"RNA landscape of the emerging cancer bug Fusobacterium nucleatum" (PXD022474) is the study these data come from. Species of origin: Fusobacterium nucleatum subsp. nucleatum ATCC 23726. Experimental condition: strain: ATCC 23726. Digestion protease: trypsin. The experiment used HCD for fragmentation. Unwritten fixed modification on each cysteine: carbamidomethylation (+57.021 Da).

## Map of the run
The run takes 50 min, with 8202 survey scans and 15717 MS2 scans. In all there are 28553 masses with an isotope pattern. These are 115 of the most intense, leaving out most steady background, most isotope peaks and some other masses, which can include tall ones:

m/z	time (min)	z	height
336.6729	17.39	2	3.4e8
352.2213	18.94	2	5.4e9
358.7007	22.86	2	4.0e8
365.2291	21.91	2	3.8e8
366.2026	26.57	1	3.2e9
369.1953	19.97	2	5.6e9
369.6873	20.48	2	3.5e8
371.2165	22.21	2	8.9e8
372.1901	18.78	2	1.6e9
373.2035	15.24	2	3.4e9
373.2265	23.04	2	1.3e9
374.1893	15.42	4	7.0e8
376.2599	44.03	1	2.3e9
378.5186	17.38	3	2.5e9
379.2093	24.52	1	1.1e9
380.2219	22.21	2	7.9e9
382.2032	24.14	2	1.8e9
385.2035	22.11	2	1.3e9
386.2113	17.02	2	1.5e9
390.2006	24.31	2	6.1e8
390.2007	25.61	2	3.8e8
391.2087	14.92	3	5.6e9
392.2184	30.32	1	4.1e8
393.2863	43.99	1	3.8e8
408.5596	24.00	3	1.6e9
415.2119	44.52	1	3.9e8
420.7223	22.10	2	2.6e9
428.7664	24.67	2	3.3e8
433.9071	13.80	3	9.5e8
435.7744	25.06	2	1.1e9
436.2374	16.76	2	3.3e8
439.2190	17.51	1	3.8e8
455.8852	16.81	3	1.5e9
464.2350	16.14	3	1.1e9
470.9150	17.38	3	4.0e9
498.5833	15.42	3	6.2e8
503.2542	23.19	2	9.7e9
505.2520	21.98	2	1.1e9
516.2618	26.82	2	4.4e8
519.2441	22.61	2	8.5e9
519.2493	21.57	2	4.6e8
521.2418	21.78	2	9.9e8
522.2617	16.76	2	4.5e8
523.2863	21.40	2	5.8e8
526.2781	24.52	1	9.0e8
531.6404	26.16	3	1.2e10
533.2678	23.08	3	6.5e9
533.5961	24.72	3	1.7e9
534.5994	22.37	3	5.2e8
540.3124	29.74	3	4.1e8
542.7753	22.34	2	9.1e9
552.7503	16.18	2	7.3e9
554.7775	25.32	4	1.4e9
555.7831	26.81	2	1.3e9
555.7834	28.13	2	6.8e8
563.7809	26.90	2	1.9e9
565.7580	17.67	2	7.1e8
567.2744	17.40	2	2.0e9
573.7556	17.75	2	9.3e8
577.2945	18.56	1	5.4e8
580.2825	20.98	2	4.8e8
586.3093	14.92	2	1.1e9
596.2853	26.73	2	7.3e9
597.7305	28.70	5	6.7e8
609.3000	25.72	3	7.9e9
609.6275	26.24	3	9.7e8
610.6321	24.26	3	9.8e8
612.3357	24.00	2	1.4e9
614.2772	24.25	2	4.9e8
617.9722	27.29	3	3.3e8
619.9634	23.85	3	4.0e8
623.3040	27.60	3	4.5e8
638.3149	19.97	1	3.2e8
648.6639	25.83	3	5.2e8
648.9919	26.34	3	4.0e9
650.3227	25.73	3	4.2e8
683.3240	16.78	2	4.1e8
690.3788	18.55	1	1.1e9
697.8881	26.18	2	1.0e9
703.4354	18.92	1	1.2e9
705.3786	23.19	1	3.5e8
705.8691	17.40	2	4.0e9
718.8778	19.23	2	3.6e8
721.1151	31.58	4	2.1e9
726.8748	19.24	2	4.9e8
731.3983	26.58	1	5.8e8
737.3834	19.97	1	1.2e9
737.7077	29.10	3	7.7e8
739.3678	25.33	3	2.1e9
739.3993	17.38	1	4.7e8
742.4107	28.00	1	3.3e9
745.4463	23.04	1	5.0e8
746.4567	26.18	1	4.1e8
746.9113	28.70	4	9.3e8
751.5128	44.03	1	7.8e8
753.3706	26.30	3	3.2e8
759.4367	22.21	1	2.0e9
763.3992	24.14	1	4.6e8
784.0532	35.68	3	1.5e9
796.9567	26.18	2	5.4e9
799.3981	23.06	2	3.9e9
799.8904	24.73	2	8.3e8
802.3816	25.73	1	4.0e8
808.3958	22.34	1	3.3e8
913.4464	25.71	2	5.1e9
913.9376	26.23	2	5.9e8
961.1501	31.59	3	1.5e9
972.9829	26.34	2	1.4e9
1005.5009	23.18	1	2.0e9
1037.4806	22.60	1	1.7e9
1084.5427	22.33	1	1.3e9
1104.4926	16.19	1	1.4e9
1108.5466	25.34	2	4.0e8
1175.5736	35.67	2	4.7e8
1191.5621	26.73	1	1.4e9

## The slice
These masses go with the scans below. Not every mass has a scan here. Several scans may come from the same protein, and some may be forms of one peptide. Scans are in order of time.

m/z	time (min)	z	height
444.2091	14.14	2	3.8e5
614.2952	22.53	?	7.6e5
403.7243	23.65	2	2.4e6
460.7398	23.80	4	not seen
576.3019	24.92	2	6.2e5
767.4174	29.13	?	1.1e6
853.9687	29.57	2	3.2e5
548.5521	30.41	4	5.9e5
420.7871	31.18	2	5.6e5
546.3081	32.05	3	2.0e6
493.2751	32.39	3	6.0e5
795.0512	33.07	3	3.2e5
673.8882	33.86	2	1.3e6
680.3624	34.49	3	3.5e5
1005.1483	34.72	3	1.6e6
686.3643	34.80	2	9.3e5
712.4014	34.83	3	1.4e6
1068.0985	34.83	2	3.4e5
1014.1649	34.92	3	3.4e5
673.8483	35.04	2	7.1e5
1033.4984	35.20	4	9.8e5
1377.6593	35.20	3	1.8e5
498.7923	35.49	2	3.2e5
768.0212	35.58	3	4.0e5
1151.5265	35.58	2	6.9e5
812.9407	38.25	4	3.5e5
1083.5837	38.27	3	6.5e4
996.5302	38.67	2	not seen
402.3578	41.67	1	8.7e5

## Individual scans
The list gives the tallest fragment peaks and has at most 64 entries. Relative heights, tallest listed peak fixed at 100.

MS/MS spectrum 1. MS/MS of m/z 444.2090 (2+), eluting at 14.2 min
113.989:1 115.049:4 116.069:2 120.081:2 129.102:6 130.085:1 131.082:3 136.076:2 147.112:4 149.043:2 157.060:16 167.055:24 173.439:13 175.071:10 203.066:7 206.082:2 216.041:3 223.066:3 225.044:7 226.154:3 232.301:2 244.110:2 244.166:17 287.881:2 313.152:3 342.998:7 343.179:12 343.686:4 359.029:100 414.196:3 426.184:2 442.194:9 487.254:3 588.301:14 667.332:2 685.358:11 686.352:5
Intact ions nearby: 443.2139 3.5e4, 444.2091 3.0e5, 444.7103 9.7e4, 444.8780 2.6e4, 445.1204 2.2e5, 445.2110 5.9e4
Sequence: SDPTNEPK (confidence 99%)
Source protein: M18 family aminopeptidase (HMPREF0397_1392, D5RDV7)
Fragment matches:
m/z 129.102: y1-18
m/z 130.085: y1-17
m/z 147.112: y1
m/z 175.071: a2
m/z 203.066: b2
m/z 226.154: y2-18
m/z 244.166: y2
m/z 313.152: internal PTN
m/z 343.179: y6^2
m/z 442.194: internal PTNE
m/z 487.254: y4
m/z 588.301: y5
m/z 667.332: y6-18
m/z 685.358: y6

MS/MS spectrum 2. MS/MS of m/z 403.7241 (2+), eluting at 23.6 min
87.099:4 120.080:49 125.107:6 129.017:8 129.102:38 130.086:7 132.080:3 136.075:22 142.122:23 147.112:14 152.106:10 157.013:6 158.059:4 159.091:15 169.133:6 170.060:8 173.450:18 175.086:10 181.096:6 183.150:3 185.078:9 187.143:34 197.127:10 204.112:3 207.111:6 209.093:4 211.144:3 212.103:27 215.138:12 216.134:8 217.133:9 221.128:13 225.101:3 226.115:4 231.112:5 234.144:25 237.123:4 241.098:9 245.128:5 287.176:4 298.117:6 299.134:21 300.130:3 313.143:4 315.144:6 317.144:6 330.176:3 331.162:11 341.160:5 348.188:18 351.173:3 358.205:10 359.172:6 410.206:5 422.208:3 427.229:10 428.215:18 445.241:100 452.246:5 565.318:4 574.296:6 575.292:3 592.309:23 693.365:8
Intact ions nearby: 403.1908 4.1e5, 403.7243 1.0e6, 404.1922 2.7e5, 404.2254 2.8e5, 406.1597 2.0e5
Sequence: LTFPNSK (confidence 99%)
Source protein: Heptosyltransferase (HMPREF0397_0069, D5RA34)
Fragment matches:
m/z 120.080: imm F
m/z 129.102: y1-18
m/z 130.086: y1-17
m/z 147.112: y1
m/z 187.143: a2
m/z 197.127: b2-18
m/z 212.103: internal PN
m/z 215.138: b2
m/z 216.134: y2-18
m/z 217.133: internal FP-28
m/z 234.144: y2
m/z 245.128: internal FP
m/z 299.134: internal PNS
m/z 330.176: y3-18
m/z 331.162: y3-17
m/z 348.188: y3
m/z 359.172: internal FPN
m/z 427.229: y4-18
m/z 428.215: y4-17
m/z 445.241: y4
m/z 574.296: y5-18
m/z 575.292: y5-17
m/z 592.309: y5
m/z 693.365: y6

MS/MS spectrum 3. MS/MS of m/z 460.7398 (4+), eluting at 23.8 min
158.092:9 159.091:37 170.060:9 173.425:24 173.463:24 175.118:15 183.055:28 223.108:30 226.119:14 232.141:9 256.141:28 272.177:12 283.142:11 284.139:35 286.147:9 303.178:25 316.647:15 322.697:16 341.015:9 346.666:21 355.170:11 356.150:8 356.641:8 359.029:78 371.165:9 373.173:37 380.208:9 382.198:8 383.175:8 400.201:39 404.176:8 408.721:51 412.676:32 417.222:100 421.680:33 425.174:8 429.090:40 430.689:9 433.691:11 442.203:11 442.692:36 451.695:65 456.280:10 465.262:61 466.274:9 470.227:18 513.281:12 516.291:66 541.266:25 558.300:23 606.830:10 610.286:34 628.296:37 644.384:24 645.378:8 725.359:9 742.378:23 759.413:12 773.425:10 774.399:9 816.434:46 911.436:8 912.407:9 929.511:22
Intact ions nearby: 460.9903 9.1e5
Sequence: KEDPASPWLGDKVNAGR (confidence 75%); anything else (confidence 25%)
Fragment matches:
m/z 158.092: y1-17
m/z 159.091: imm W
m/z 175.118: y1
m/z 232.141: y2
m/z 284.139: internal PW
m/z 286.147: y3-17
m/z 303.178: y3
m/z 322.697: y6^2
m/z 356.150: b3-17
m/z 373.173: b3
m/z 380.208: y7^2
m/z 408.721: y8^2
m/z 417.222: y4
m/z 465.262: y9^2
m/z 470.227: b4
m/z 516.291: y5
m/z 541.266: b5
m/z 558.300: y10^2
m/z 606.830: y11^2
m/z 610.286: b6-18
m/z 628.296: b6
m/z 644.384: y6
m/z 742.378: y7-17
m/z 759.413: y7
m/z 816.434: y8
m/z 911.436: b8
m/z 929.511: y9

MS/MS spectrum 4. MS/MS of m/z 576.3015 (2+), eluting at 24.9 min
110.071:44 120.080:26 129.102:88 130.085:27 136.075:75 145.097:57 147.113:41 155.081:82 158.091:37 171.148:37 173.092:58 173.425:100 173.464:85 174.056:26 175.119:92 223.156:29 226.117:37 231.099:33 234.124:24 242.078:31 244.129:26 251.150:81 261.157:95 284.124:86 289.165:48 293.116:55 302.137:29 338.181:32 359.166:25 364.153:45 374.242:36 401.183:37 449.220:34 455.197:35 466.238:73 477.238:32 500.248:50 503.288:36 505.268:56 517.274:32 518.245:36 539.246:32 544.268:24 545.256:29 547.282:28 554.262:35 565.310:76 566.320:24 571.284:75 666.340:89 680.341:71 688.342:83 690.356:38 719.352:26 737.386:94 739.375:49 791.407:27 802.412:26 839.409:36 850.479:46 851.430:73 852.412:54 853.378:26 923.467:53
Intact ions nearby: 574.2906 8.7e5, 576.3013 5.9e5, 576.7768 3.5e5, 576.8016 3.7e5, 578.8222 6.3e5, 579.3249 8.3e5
Sequence: ATELAYEINK (confidence 99%)
Source protein: Electron transfer flavoprotein FAD-binding domain protein (etfA, D5RDU7)
Fragment matches:
m/z 129.102: y1-18
m/z 130.085: y1-17
m/z 136.075: imm Y
m/z 145.097: a2
m/z 147.113: y1
m/z 155.081: b2-18
m/z 173.092: b2
m/z 244.129: y2-17
m/z 261.157: y2
m/z 284.124: b3-18
m/z 302.137: b3
m/z 364.153: internal AYE
m/z 374.242: y3
m/z 477.238: internal ELAY
m/z 503.288: y4
m/z 666.340: y5
m/z 737.386: y6
m/z 850.479: y7

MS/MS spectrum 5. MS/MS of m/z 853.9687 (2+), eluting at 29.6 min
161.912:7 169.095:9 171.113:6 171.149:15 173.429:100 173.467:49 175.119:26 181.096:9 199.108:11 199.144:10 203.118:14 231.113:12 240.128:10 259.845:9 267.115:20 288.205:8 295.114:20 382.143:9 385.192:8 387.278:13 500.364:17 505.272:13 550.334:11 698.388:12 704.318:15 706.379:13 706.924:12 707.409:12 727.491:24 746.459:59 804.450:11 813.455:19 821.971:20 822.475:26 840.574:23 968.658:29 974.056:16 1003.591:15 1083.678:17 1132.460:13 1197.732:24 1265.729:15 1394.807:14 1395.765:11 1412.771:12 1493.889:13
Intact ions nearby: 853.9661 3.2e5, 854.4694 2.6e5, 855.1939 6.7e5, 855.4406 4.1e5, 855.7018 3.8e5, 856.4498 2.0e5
Sequence: M(ox)FSQNDKINILVIR (confidence 99%)
Source protein: Heptosyltransferase (HMPREF0397_0069, D5RA34)
Fragment matches:
m/z 175.119: y1
m/z 231.113: b2-64
m/z 267.115: a2
m/z 288.205: y2
m/z 295.114: b2
m/z 382.143: b3
m/z 387.278: y3
m/z 500.364: y4
m/z 698.388: y12-17^2
m/z 706.924: y12^2
m/z 727.491: y6
m/z 821.971: prec-64^2
m/z 822.475: prec-64^2 13C
m/z 840.574: y7
m/z 968.658: y8
m/z 1083.678: y9
m/z 1197.732: y10
m/z 1394.807: y12-18

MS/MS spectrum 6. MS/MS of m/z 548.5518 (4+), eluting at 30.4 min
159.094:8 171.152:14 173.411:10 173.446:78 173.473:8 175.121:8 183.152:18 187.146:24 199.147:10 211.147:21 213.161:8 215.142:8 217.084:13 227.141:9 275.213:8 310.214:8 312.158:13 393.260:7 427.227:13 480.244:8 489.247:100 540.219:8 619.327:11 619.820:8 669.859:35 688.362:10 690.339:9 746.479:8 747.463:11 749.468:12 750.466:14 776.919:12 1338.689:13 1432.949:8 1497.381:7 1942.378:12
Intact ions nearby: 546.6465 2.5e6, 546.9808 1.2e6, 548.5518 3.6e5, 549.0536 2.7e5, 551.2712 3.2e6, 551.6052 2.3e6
Sequence: DTLPLVTITDENEKFSLKK (confidence 90%)
Source protein: M18 family aminopeptidase (HMPREF0397_1392, D5RDV7)
Fragment matches:
m/z 217.084: b2
m/z 275.213: y2
m/z 312.158: b3-18
m/z 427.227: b4
m/z 619.327: y10^2
m/z 669.859: y11^2
m/z 776.919: y13^2
m/z 1338.689: y11

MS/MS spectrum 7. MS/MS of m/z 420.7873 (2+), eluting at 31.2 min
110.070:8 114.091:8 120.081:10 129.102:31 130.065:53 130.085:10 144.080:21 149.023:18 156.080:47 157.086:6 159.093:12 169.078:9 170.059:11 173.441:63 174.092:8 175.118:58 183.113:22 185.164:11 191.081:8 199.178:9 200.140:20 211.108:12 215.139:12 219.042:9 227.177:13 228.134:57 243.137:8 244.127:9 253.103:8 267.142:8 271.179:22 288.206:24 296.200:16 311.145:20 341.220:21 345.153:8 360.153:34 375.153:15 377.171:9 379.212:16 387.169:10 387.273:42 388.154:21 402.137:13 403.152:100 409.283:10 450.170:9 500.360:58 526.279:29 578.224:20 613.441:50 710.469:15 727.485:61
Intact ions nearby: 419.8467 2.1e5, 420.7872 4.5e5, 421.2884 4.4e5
Against scan 5, the neutral mass is about 866.36 Da lighter. The peaks in common include that scan's y1, y2, y3, y4 and y6.
Sequence: INILVIR (confidence 99%)
Source protein: Heptosyltransferase (HMPREF0397_0069, D5RA34)
Fragment matches:
m/z 175.118: y1
m/z 200.140: a2
m/z 211.108: b2-17
m/z 228.134: b2
m/z 271.179: y2-17
m/z 288.206: y2
m/z 341.220: b3
m/z 387.273: y3
m/z 500.360: y4
m/z 613.441: y5
m/z 710.469: y6-17
m/z 727.485: y6

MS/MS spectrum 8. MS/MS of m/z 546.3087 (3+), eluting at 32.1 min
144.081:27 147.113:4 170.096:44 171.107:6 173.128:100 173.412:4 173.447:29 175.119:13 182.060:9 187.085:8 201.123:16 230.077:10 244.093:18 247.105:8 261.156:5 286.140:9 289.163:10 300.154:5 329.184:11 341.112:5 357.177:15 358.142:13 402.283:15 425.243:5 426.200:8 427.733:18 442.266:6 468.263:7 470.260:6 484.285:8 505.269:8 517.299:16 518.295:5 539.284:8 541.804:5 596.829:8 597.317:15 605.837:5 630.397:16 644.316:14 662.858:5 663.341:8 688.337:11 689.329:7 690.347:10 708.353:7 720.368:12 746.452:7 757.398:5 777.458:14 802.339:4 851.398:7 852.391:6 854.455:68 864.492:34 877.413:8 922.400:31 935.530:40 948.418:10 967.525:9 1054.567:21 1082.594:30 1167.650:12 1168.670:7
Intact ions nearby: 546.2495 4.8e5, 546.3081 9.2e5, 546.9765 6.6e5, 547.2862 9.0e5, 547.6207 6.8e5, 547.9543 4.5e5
Sequence: IGDAILSLPLCHSLK (confidence 99%)
Source protein: Heptosyltransferase (HMPREF0397_0069, D5RA34)
Fragment matches:
m/z 147.113: y1
m/z 244.093: internal GDA
m/z 286.140: b3
m/z 300.154: internal DAI
m/z 357.177: b4
m/z 427.733: y7^2
m/z 442.266: a5
m/z 470.260: b5
m/z 484.285: y4
m/z 644.316: y5
m/z 757.398: y6
m/z 854.455: y7
m/z 967.525: y8
m/z 1054.567: y9
m/z 1167.650: y10
Probably mixed in: SLNNQFASFIDKVR (3+), giving y1 175.119, b2 201.123, y3 402.283, y6 777.458, y7 864.492, y8 935.530, y9 1082.594

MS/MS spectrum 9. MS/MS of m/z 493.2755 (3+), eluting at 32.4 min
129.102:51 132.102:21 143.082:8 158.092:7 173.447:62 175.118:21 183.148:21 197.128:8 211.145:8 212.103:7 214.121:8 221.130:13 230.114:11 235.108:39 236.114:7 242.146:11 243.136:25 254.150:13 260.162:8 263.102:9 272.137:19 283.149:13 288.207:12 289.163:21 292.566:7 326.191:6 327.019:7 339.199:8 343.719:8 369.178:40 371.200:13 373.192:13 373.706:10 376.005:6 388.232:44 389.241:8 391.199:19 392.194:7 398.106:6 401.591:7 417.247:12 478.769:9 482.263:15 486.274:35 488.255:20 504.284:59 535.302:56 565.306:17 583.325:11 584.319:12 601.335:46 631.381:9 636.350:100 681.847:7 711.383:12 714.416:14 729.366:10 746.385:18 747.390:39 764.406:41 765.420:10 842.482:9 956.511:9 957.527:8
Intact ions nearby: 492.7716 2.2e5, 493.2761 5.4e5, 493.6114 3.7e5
Sequence: DFKIPIQTFVNR (confidence 99%)
Source protein: M18 family aminopeptidase (HMPREF0397_1392, D5RDV7)
Fragment matches:
m/z 158.092: y1-17
m/z 175.118: y1
m/z 183.148: internal IP-28
m/z 211.145: internal IP
m/z 212.103: internal QT-18
m/z 214.121: internal VN
m/z 230.114: internal QT
m/z 235.108: a2
m/z 236.114: a2 13C
m/z 263.102: b2
m/z 272.137: y2-17
m/z 289.163: y2
m/z 371.200: y3-17
m/z 373.192: b3-18
m/z 373.706: y6-18^2
m/z 388.232: y3
m/z 391.199: b3
m/z 478.769: y8-18^2
m/z 486.274: b4-18
m/z 504.284: b4
m/z 535.302: y4
m/z 583.325: b5-18
m/z 584.319: b5-17
m/z 601.335: b5
m/z 636.350: y5
m/z 714.416: b6
m/z 746.385: y6-18
m/z 747.390: y6-17
m/z 764.406: y6
m/z 842.482: b7
m/z 957.527: y8-17

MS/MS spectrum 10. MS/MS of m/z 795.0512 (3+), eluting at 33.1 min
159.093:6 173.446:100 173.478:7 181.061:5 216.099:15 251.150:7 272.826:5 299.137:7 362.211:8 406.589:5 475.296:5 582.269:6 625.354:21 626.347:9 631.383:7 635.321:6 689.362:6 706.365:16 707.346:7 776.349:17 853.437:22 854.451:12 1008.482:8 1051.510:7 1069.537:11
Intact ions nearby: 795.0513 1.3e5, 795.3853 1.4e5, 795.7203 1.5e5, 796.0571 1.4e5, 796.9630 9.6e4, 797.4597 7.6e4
Sequence: HLINFIDESPSNYFACINTK (confidence 90%)
Source protein: M18 family aminopeptidase (HMPREF0397_1392, D5RDV7)
Fragment matches:
m/z 251.150: b2
m/z 299.137: internal PSN
m/z 362.211: y3
m/z 475.296: y4
m/z 625.354: b5
m/z 635.321: y5
m/z 706.365: y6
m/z 853.437: y7
m/z 1051.510: b9-18
m/z 1069.537: b9

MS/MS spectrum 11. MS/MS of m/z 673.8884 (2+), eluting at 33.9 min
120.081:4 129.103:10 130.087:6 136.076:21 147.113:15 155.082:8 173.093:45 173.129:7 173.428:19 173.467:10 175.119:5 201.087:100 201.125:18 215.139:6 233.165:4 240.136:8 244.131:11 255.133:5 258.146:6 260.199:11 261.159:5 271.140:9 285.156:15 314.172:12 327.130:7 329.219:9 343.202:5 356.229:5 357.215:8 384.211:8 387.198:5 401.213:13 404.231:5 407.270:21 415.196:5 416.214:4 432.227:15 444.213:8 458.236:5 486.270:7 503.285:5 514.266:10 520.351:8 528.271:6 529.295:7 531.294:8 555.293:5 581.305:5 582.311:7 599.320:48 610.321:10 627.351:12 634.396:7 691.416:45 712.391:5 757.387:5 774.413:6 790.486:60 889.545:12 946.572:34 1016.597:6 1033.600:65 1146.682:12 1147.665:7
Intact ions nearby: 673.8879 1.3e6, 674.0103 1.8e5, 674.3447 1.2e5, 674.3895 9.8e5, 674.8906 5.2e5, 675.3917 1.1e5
Sequence: AEISGVVGNLFIK (confidence 99%)
Source protein: Efflux transporter, RND family, MFP subunit (HMPREF0397_1743, D5REV8)
Fragment matches:
m/z 120.081: imm F
m/z 129.103: y1-18
m/z 130.087: y1-17
m/z 147.113: y1
m/z 173.093: a2
m/z 173.129: internal IS-28
m/z 201.087: b2
m/z 201.125: internal IS
m/z 233.165: internal LF-28
m/z 240.136: internal ISG-18
m/z 244.131: internal SGV
m/z 258.146: internal ISG
m/z 260.199: y2
m/z 261.159: internal LF
m/z 271.140: internal VGN
m/z 285.156: internal GNL
m/z 314.172: b3
m/z 357.215: internal ISGV
m/z 407.270: y3
m/z 432.227: internal GNLF
m/z 520.351: y4
m/z 634.396: y5
m/z 691.416: y6
m/z 790.486: y7
m/z 889.545: y8
m/z 946.572: y9
m/z 1016.597: y10-17
m/z 1033.600: y10
m/z 1146.682: y11

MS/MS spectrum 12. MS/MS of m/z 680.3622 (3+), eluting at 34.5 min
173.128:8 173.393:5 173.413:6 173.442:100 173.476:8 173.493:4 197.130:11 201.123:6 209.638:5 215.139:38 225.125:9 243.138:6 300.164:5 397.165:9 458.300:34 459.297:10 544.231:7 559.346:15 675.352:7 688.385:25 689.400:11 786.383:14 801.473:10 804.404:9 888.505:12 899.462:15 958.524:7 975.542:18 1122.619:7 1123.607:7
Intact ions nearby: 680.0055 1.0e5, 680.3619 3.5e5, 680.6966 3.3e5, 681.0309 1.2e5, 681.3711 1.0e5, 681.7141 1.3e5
Sequence: EIGDFKNIFSSIETPTIK (confidence 99%)
Source protein: Heptosyltransferase (HMPREF0397_0069, D5RA34)
Fragment matches:
m/z 173.128: internal SI-28
m/z 201.123: internal SI
m/z 215.139: a2
m/z 225.125: b2-18
m/z 243.138: b2
m/z 397.165: b4-18
m/z 458.300: y4
m/z 544.231: b5-18
m/z 559.346: y5
m/z 688.385: y6
m/z 786.383: b7-18
m/z 801.473: y7
m/z 804.404: b7
m/z 888.505: y8
m/z 899.462: b8-18
m/z 958.524: y9-17
m/z 975.542: y9
m/z 1122.619: y10

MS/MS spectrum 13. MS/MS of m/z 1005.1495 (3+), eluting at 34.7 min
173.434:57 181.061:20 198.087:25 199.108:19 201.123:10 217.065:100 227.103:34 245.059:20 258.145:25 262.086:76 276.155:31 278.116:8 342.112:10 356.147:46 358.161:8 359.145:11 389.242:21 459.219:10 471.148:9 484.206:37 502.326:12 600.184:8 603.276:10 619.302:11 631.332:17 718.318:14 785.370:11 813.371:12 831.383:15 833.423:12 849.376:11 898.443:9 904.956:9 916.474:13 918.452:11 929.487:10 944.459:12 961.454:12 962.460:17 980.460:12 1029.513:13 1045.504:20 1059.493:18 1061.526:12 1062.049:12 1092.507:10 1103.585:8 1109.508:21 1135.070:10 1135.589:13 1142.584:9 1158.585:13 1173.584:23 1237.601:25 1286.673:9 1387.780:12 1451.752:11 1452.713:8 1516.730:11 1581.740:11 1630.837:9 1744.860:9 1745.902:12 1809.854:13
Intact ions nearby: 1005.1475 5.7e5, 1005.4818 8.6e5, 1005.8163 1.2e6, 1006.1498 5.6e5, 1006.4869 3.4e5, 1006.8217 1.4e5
Sequence: M(ox)NPEEQFSLIDIETIKEM(ox)SDELIEK (confidence 99%)
Source protein: Heptosyltransferase (HMPREF0397_0069, D5RA34)
Fragment matches:
m/z 198.087: b2-64
m/z 245.059: b2-17
m/z 258.145: y2-18
m/z 262.086: b2
m/z 276.155: y2
m/z 342.112: b3-17
m/z 356.147: internal PEE
m/z 358.161: internal DIE
m/z 359.145: b3
m/z 389.242: y3
m/z 471.148: b4-17
m/z 484.206: internal PEEQ
m/z 502.326: y4
m/z 619.302: y10^2
m/z 833.423: y7
m/z 904.956: y15^2
m/z 944.459: b16-17^2
m/z 962.460: y8-18
m/z 980.460: y8
m/z 1045.504: y9-64
m/z 1061.526: y18^2
m/z 1109.508: y9
m/z 1135.070: y19^2
m/z 1237.601: y10
m/z 1451.752: y12

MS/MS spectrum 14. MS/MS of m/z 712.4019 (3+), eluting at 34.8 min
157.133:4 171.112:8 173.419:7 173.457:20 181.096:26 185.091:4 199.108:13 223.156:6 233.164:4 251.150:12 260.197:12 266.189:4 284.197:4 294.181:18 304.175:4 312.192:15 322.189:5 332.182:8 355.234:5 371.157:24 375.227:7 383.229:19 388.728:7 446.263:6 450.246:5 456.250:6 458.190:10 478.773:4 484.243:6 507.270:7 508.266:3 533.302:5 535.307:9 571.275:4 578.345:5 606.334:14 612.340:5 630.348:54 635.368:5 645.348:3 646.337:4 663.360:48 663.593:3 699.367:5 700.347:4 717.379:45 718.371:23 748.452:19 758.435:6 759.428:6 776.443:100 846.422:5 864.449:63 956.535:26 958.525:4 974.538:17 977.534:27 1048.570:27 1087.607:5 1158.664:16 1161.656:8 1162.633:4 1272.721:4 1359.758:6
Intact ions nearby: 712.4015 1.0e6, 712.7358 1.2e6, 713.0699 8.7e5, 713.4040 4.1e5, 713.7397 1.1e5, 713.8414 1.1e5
Sequence: HLAQGVGIPTLAIFSPSADLK (confidence 99%)
Source protein: Heptosyltransferase (HMPREF0397_0069, D5RA34)
Fragment matches:
m/z 171.112: internal GI
m/z 181.096: internal PT-18
m/z 185.091: internal SP
m/z 199.108: internal PT
m/z 223.156: a2
m/z 251.150: b2
m/z 260.197: y2
m/z 294.181: internal IPT-18
m/z 304.175: b3-18
m/z 312.192: internal IPT
m/z 322.189: b3
m/z 332.182: b7^2
m/z 371.157: internal PSAD
m/z 375.227: y3
m/z 383.229: internal PTLA
m/z 388.728: b8^2
m/z 446.263: y4
m/z 450.246: b4
m/z 478.773: b10-18^2
m/z 484.243: internal PSADL
m/z 507.270: b5
m/z 533.302: y5
m/z 535.307: b11-18^2
m/z 578.345: a6
m/z 606.334: b6
m/z 612.340: y6-18
m/z 630.348: y6
m/z 635.368: a7
m/z 645.348: b7-18
m/z 646.337: b7-17
m/z 663.360: b7
m/z 699.367: y7-18
m/z 700.347: y7-17
m/z 717.379: y7
m/z 748.452: a8
m/z 758.435: b8-18
m/z 759.428: b8-17
m/z 776.443: b8
m/z 864.449: y8
m/z 956.535: b10-18
m/z 974.538: b10
m/z 977.534: y9
m/z 1048.570: y10
m/z 1158.664: b12
m/z 1161.656: y11
m/z 1359.758: y13

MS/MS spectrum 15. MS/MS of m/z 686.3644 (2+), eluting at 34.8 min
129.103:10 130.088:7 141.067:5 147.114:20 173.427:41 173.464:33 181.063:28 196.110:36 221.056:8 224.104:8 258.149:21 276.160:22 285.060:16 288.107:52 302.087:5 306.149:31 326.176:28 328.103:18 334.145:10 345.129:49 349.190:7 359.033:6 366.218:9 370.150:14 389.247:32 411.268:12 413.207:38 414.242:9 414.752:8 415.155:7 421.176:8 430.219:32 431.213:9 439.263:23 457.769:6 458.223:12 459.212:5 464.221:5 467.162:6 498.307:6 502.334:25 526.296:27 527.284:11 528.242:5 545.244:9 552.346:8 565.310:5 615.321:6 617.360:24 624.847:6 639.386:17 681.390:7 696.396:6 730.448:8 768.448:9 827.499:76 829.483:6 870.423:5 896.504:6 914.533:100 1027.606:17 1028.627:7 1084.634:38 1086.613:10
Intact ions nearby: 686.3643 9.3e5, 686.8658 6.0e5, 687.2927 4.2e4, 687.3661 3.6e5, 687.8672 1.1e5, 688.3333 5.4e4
Sequence: (+26)-NM(ox)GISPIDILEK (confidence 90%)
Source protein: Heptosyltransferase (HMPREF0397_0069, D5RA34)
Fragment matches:
m/z 129.103: y1-18
m/z 130.088: y1-17
m/z 141.067: b1
m/z 147.114: y1
m/z 224.104: b2-64
m/z 258.149: y2-18
m/z 276.160: y2
m/z 288.107: b2
m/z 326.176: internal PID
m/z 328.103: b3-17
m/z 345.129: b3
m/z 389.247: y3
m/z 411.268: internal ISPI
m/z 413.207: internal SPID
m/z 414.242: y7^2
m/z 439.263: internal PIDI
m/z 457.769: y8^2
m/z 502.334: y4
m/z 545.244: b5
m/z 552.346: internal PIDIL
m/z 617.360: y5
m/z 681.390: internal PIDILE
m/z 730.448: y6
m/z 827.499: y7
m/z 870.423: b8
m/z 896.504: y8-18
m/z 914.533: y8
m/z 1027.606: y9
m/z 1084.634: y10

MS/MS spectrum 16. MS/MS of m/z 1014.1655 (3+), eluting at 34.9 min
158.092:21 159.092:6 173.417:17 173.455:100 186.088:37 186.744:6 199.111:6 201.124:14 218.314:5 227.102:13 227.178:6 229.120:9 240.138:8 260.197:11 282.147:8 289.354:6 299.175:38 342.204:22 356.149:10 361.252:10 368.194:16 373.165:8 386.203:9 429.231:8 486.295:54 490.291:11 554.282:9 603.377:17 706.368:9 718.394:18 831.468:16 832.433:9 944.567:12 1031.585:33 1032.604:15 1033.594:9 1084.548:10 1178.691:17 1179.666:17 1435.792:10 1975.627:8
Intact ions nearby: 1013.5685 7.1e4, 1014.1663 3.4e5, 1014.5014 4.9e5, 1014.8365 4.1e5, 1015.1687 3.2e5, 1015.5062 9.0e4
Sequence: NALSLDDFNKM(ox)NPEEQFSLIDIETIK (confidence 90%)
Source protein: Heptosyltransferase (HMPREF0397_0069, D5RA34)
Fragment matches:
m/z 158.092: a2
m/z 186.088: b2
m/z 260.197: y2
m/z 282.147: b3-17
m/z 299.175: b3
m/z 342.204: internal LID
m/z 368.194: b4-18
m/z 386.203: b4
m/z 429.231: internal LSLD
m/z 490.291: y4
m/z 603.377: y5
m/z 718.394: y6
m/z 831.468: y7
m/z 944.567: y8
m/z 1031.585: y9
m/z 1435.792: y12

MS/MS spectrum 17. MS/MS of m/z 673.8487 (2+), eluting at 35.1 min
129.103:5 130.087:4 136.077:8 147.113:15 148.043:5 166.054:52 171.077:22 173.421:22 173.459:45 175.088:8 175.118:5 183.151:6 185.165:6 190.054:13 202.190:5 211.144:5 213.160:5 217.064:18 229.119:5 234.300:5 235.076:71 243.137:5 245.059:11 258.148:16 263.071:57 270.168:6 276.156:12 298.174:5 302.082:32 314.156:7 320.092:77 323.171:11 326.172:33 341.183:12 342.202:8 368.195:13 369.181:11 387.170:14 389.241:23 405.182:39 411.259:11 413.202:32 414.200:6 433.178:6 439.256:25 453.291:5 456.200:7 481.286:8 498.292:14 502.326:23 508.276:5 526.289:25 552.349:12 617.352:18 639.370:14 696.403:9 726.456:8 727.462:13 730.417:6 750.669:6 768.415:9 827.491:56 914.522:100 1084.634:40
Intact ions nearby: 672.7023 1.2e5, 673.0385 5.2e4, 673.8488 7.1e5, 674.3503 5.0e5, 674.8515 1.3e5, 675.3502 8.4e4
Against scan 15, this peptide measures about 25.03 Da lighter. Shared peaks include scan 15's y1, y2, y3, y4, y5, y7, y8 and y10. Shifted by that mass: that scan's b2 to 263.071, b3 to 320.092.
Sequence: N(deam)M(ox)GISPIDILEK (confidence 99%)
Source protein: Heptosyltransferase (HMPREF0397_0069, D5RA34)
Fragment matches:
m/z 129.103: y1-18
m/z 130.087: y1-17
m/z 147.113: y1
m/z 183.151: internal PI-28
m/z 211.144: internal PI
m/z 229.119: internal ID
m/z 235.076: a2
m/z 243.137: internal LE
m/z 245.059: b2-18
m/z 258.148: y2-18
m/z 263.071: b2
m/z 276.156: y2
m/z 302.082: b3-18
m/z 320.092: b3
m/z 326.172: internal PID
m/z 342.202: internal IDI
m/z 369.181: b4-64
m/z 389.241: y3
m/z 405.182: a4
m/z 411.259: internal ISPI
m/z 413.202: internal SPID
m/z 433.178: b4
m/z 439.256: internal PIDI
m/z 502.326: y4
m/z 617.352: y5
m/z 827.491: y7
m/z 914.522: y8
m/z 1084.634: y10

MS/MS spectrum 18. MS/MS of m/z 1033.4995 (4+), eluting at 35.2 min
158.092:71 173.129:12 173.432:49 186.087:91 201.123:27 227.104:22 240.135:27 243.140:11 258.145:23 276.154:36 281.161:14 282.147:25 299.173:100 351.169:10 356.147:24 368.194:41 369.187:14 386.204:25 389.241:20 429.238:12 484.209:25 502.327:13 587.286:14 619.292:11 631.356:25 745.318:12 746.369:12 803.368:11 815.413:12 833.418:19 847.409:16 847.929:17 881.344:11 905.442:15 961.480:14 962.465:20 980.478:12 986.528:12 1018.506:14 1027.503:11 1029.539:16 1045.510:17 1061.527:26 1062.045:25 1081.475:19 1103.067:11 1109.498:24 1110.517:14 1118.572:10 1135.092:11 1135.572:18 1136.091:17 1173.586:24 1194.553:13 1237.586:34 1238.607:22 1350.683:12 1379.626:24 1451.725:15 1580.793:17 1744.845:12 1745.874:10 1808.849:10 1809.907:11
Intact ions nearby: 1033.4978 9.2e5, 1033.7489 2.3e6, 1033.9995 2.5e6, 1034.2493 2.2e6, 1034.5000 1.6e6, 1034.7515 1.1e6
Relative to scan 16, this peptide measures about 1090.49 Da heavier. Recurring here: that scan's b2, b3 and b4. Moved by the same mass: that scan's y2 to 1350.683 (y11 here), y4 to 1580.793 (y13 here), y6 to 1808.849 (y15 here).
Sequence: NALSLDDFNKM(ox)NPEEQFSLIDIETIKEM(ox)SDELIEK (confidence 99%)
Source protein: Heptosyltransferase (HMPREF0397_0069, D5RA34)
Fragment matches:
m/z 158.092: a2
m/z 173.129: internal LS-28
m/z 186.087: b2
m/z 201.123: internal LS
m/z 227.104: internal PE
m/z 258.145: y2-18
m/z 276.154: y2
m/z 281.161: b3-18
m/z 282.147: b3-17
m/z 299.173: b3
m/z 356.147: internal PEE
m/z 368.194: b4-18
m/z 386.204: b4
m/z 389.241: y3
m/z 429.238: internal LSLD
m/z 502.327: y4
m/z 619.292: y10^2
m/z 631.356: y5
m/z 803.368: b14^2
m/z 815.413: y7-18
m/z 833.418: y7
m/z 961.480: y16^2
m/z 962.465: y8-18
m/z 980.478: y8
m/z 1045.510: y9-64
m/z 1061.527: y18^2
m/z 1109.498: y9
m/z 1135.092: y19^2
m/z 1237.586: y10
m/z 1350.683: y11
m/z 1379.626: b12
m/z 1451.725: y12
m/z 1580.793: y13
m/z 1808.849: y15

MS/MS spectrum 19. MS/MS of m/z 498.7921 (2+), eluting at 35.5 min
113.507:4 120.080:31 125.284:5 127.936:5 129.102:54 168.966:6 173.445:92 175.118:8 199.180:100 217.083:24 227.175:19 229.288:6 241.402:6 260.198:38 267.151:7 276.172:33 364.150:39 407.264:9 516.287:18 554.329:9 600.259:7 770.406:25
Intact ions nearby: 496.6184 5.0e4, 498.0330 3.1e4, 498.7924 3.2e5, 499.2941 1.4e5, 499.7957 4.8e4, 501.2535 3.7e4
Sequence: LISEFFKI (confidence 98%)
Source protein: M18 family aminopeptidase (HMPREF0397_1392, D5RDV7)
Fragment matches:
m/z 120.080: imm F
m/z 199.180: a2
m/z 217.083: internal SE
m/z 227.175: b2
m/z 260.198: y2
m/z 276.172: internal FK
m/z 364.150: internal SEF
m/z 407.264: y3
m/z 554.329: y4
m/z 770.406: y6

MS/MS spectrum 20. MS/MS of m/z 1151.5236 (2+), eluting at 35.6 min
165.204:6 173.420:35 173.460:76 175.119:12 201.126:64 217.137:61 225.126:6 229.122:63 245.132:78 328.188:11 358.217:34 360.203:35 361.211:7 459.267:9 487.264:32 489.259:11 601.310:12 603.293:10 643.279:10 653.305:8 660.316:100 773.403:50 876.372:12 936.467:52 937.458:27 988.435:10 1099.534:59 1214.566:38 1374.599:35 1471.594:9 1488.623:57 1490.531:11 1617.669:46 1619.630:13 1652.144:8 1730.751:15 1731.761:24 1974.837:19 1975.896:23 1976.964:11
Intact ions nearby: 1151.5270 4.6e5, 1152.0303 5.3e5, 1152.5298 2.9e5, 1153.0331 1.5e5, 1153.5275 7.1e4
Sequence: DLVPFLENCDYYIGNEGGAR (confidence 99%)
Source protein: Heptosyltransferase (HMPREF0397_0069, D5RA34)
Fragment matches:
m/z 175.119: y1
m/z 201.126: a2
m/z 217.137: internal PF-28
m/z 229.122: b2
m/z 245.132: internal PF
m/z 328.188: b3
m/z 358.217: internal PFL
m/z 360.203: y4
m/z 487.264: internal PFLE
m/z 601.310: internal PFLEN
m/z 603.293: y6
m/z 643.279: y7-17
m/z 660.316: y7
m/z 773.403: y8
m/z 936.467: y9
m/z 1099.534: y10
m/z 1214.566: y11
m/z 1374.599: y12
m/z 1471.594: y13-17
m/z 1488.623: y13
m/z 1617.669: y14
m/z 1730.751: y15
m/z 1731.761: y15 13C
m/z 1974.837: y17

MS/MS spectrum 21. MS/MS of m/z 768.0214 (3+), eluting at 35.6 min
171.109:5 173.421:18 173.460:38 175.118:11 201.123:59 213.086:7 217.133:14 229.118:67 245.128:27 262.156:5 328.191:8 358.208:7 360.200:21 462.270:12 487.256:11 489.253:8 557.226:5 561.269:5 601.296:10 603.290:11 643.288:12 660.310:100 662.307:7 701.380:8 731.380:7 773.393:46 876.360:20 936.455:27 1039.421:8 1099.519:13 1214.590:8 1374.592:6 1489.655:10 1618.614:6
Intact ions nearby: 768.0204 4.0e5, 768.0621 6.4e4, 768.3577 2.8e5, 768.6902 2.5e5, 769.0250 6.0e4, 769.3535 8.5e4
Same neutral mass as scan 20, at another charge and at about the same time. The peaks in common include that scan's y1, y4, y6, y7, y8, y9, y10 and y12.
Sequence: DLVPFLENCDYYIGNEGGAR (confidence 99%)
Source protein: Heptosyltransferase (HMPREF0397_0069, D5RA34)
Fragment matches:
m/z 175.118: y1
m/z 201.123: a2
m/z 229.118: b2
m/z 245.128: y5^2
m/z 328.191: b3
m/z 360.200: y4
m/z 487.256: internal PFLE
m/z 603.290: y6
m/z 643.288: y7-17
m/z 660.310: y7
m/z 773.393: y8
m/z 936.455: y9
m/z 1099.519: y10
m/z 1374.592: y12

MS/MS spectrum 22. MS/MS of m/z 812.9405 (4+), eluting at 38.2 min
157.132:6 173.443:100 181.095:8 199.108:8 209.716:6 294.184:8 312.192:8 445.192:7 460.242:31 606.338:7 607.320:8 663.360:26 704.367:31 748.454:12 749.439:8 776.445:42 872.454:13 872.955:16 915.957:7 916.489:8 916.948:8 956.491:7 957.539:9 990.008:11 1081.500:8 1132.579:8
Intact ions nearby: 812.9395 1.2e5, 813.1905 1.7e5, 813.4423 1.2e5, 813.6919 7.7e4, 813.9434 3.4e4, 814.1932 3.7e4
Compared with scan 14, this peptide measures about 1113.55 Da heavier. The peaks in common include that scan's b6, b7 and b8.
Sequence: HLAQGVGIPTLAIFSPSADLKEWLPFPSEK (confidence 90%)
Source protein: Heptosyltransferase (HMPREF0397_0069, D5RA34)
Fragment matches:
m/z 199.108: internal PT
m/z 294.184: internal IPT-18
m/z 312.192: internal IPT
m/z 460.242: y4
m/z 606.338: b6
m/z 663.360: b7
m/z 704.367: y6
m/z 748.454: a8
m/z 776.445: b8
m/z 872.454: y15^2
m/z 872.955: y15^2 13C
m/z 1132.579: y9

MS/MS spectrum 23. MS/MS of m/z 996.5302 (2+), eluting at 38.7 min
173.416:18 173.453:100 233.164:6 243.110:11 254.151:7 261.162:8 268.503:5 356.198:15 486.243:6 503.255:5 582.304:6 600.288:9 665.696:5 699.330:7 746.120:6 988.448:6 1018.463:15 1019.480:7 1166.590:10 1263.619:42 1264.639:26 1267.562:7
Sequence: FLNQLLPPFEEVGFDVK (confidence 90%)
Source protein: Heptosyltransferase (HMPREF0397_0069, D5RA34)
Fragment matches:
m/z 233.164: a2
m/z 261.162: b2
m/z 486.243: b4-17
m/z 503.255: b4
m/z 699.330: internal PPFEEV
m/z 1166.590: y10
m/z 1263.619: y11

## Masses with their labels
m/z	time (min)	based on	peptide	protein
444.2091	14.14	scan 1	SDPTNEPK	M18 family aminopeptidase (D5RDV7)
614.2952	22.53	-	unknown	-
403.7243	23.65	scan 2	LTFPNSK	Heptosyltransferase (D5RA34)
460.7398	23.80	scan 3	KEDPASPWLGDKVNAGR (uncertain)	-
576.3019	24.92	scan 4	ATELAYEINK	etfA
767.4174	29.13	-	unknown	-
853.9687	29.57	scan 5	M(ox)FSQNDKINILVIR	Heptosyltransferase (D5RA34)
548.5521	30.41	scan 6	DTLPLVTITDENEKFSLKK	M18 family aminopeptidase (D5RDV7)
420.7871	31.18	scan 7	INILVIR	Heptosyltransferase (D5RA34)
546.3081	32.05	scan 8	IGDAILSLPLCHSLK	Heptosyltransferase (D5RA34)
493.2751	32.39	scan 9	DFKIPIQTFVNR	M18 family aminopeptidase (D5RDV7)
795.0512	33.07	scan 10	HLINFIDESPSNYFACINTK	M18 family aminopeptidase (D5RDV7)
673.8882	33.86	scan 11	AEISGVVGNLFIK	Efflux transporter, RND family, MFP subunit (D5REV8)
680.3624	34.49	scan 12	EIGDFKNIFSSIETPTIK	Heptosyltransferase (D5RA34)
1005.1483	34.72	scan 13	M(ox)NPEEQFSLIDIETIKEM(ox)SDELIEK	Heptosyltransferase (D5RA34)
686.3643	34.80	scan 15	(+26)-NM(ox)GISPIDILEK	Heptosyltransferase (D5RA34)
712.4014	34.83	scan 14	HLAQGVGIPTLAIFSPSADLK	Heptosyltransferase (D5RA34)
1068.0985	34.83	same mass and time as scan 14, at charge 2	HLAQGVGIPTLAIFSPSADLK	Heptosyltransferase (D5RA34)
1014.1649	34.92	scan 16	NALSLDDFNKM(ox)NPEEQFSLIDIETIK	Heptosyltransferase (D5RA34)
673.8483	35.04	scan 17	N(deam)M(ox)GISPIDILEK	Heptosyltransferase (D5RA34)
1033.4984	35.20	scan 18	NALSLDDFNKM(ox)NPEEQFSLIDIETIKEM(ox)SDELIEK	Heptosyltransferase (D5RA34)
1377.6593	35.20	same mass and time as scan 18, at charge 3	NALSLDDFNKM(ox)NPEEQFSLIDIETIKEM(ox)SDELIEK	Heptosyltransferase (D5RA34)
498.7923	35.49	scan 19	LISEFFKI	M18 family aminopeptidase (D5RDV7)
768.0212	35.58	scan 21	DLVPFLENCDYYIGNEGGAR	Heptosyltransferase (D5RA34)
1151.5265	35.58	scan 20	DLVPFLENCDYYIGNEGGAR	Heptosyltransferase (D5RA34)
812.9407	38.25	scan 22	HLAQGVGIPTLAIFSPSADLKEWLPFPSEK	Heptosyltransferase (D5RA34)
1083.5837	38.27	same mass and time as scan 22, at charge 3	HLAQGVGIPTLAIFSPSADLKEWLPFPSEK	Heptosyltransferase (D5RA34)
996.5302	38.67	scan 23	FLNQLLPPFEEVGFDVK	Heptosyltransferase (D5RA34)
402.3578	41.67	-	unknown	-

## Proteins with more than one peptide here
- Scans 1, 6, 9, 10 and 19: 5 peptides of M18 family aminopeptidase (HMPREF0397_1392, D5RDV7). These scans cover residues 9-28, 175-193, 324-331, 362-373 and 422-429 of its 429 residues.
- Scans 2, 5, 7, 8, 12, 13, 14, 15, 16, 17, 18, 20, 21, 22 and 23: 13 peptides of Heptosyltransferase (HMPREF0397_0069, D5RA34). These scans cover residues 1-14, 18-39, 140-156 and 240-354 of its 358 residues.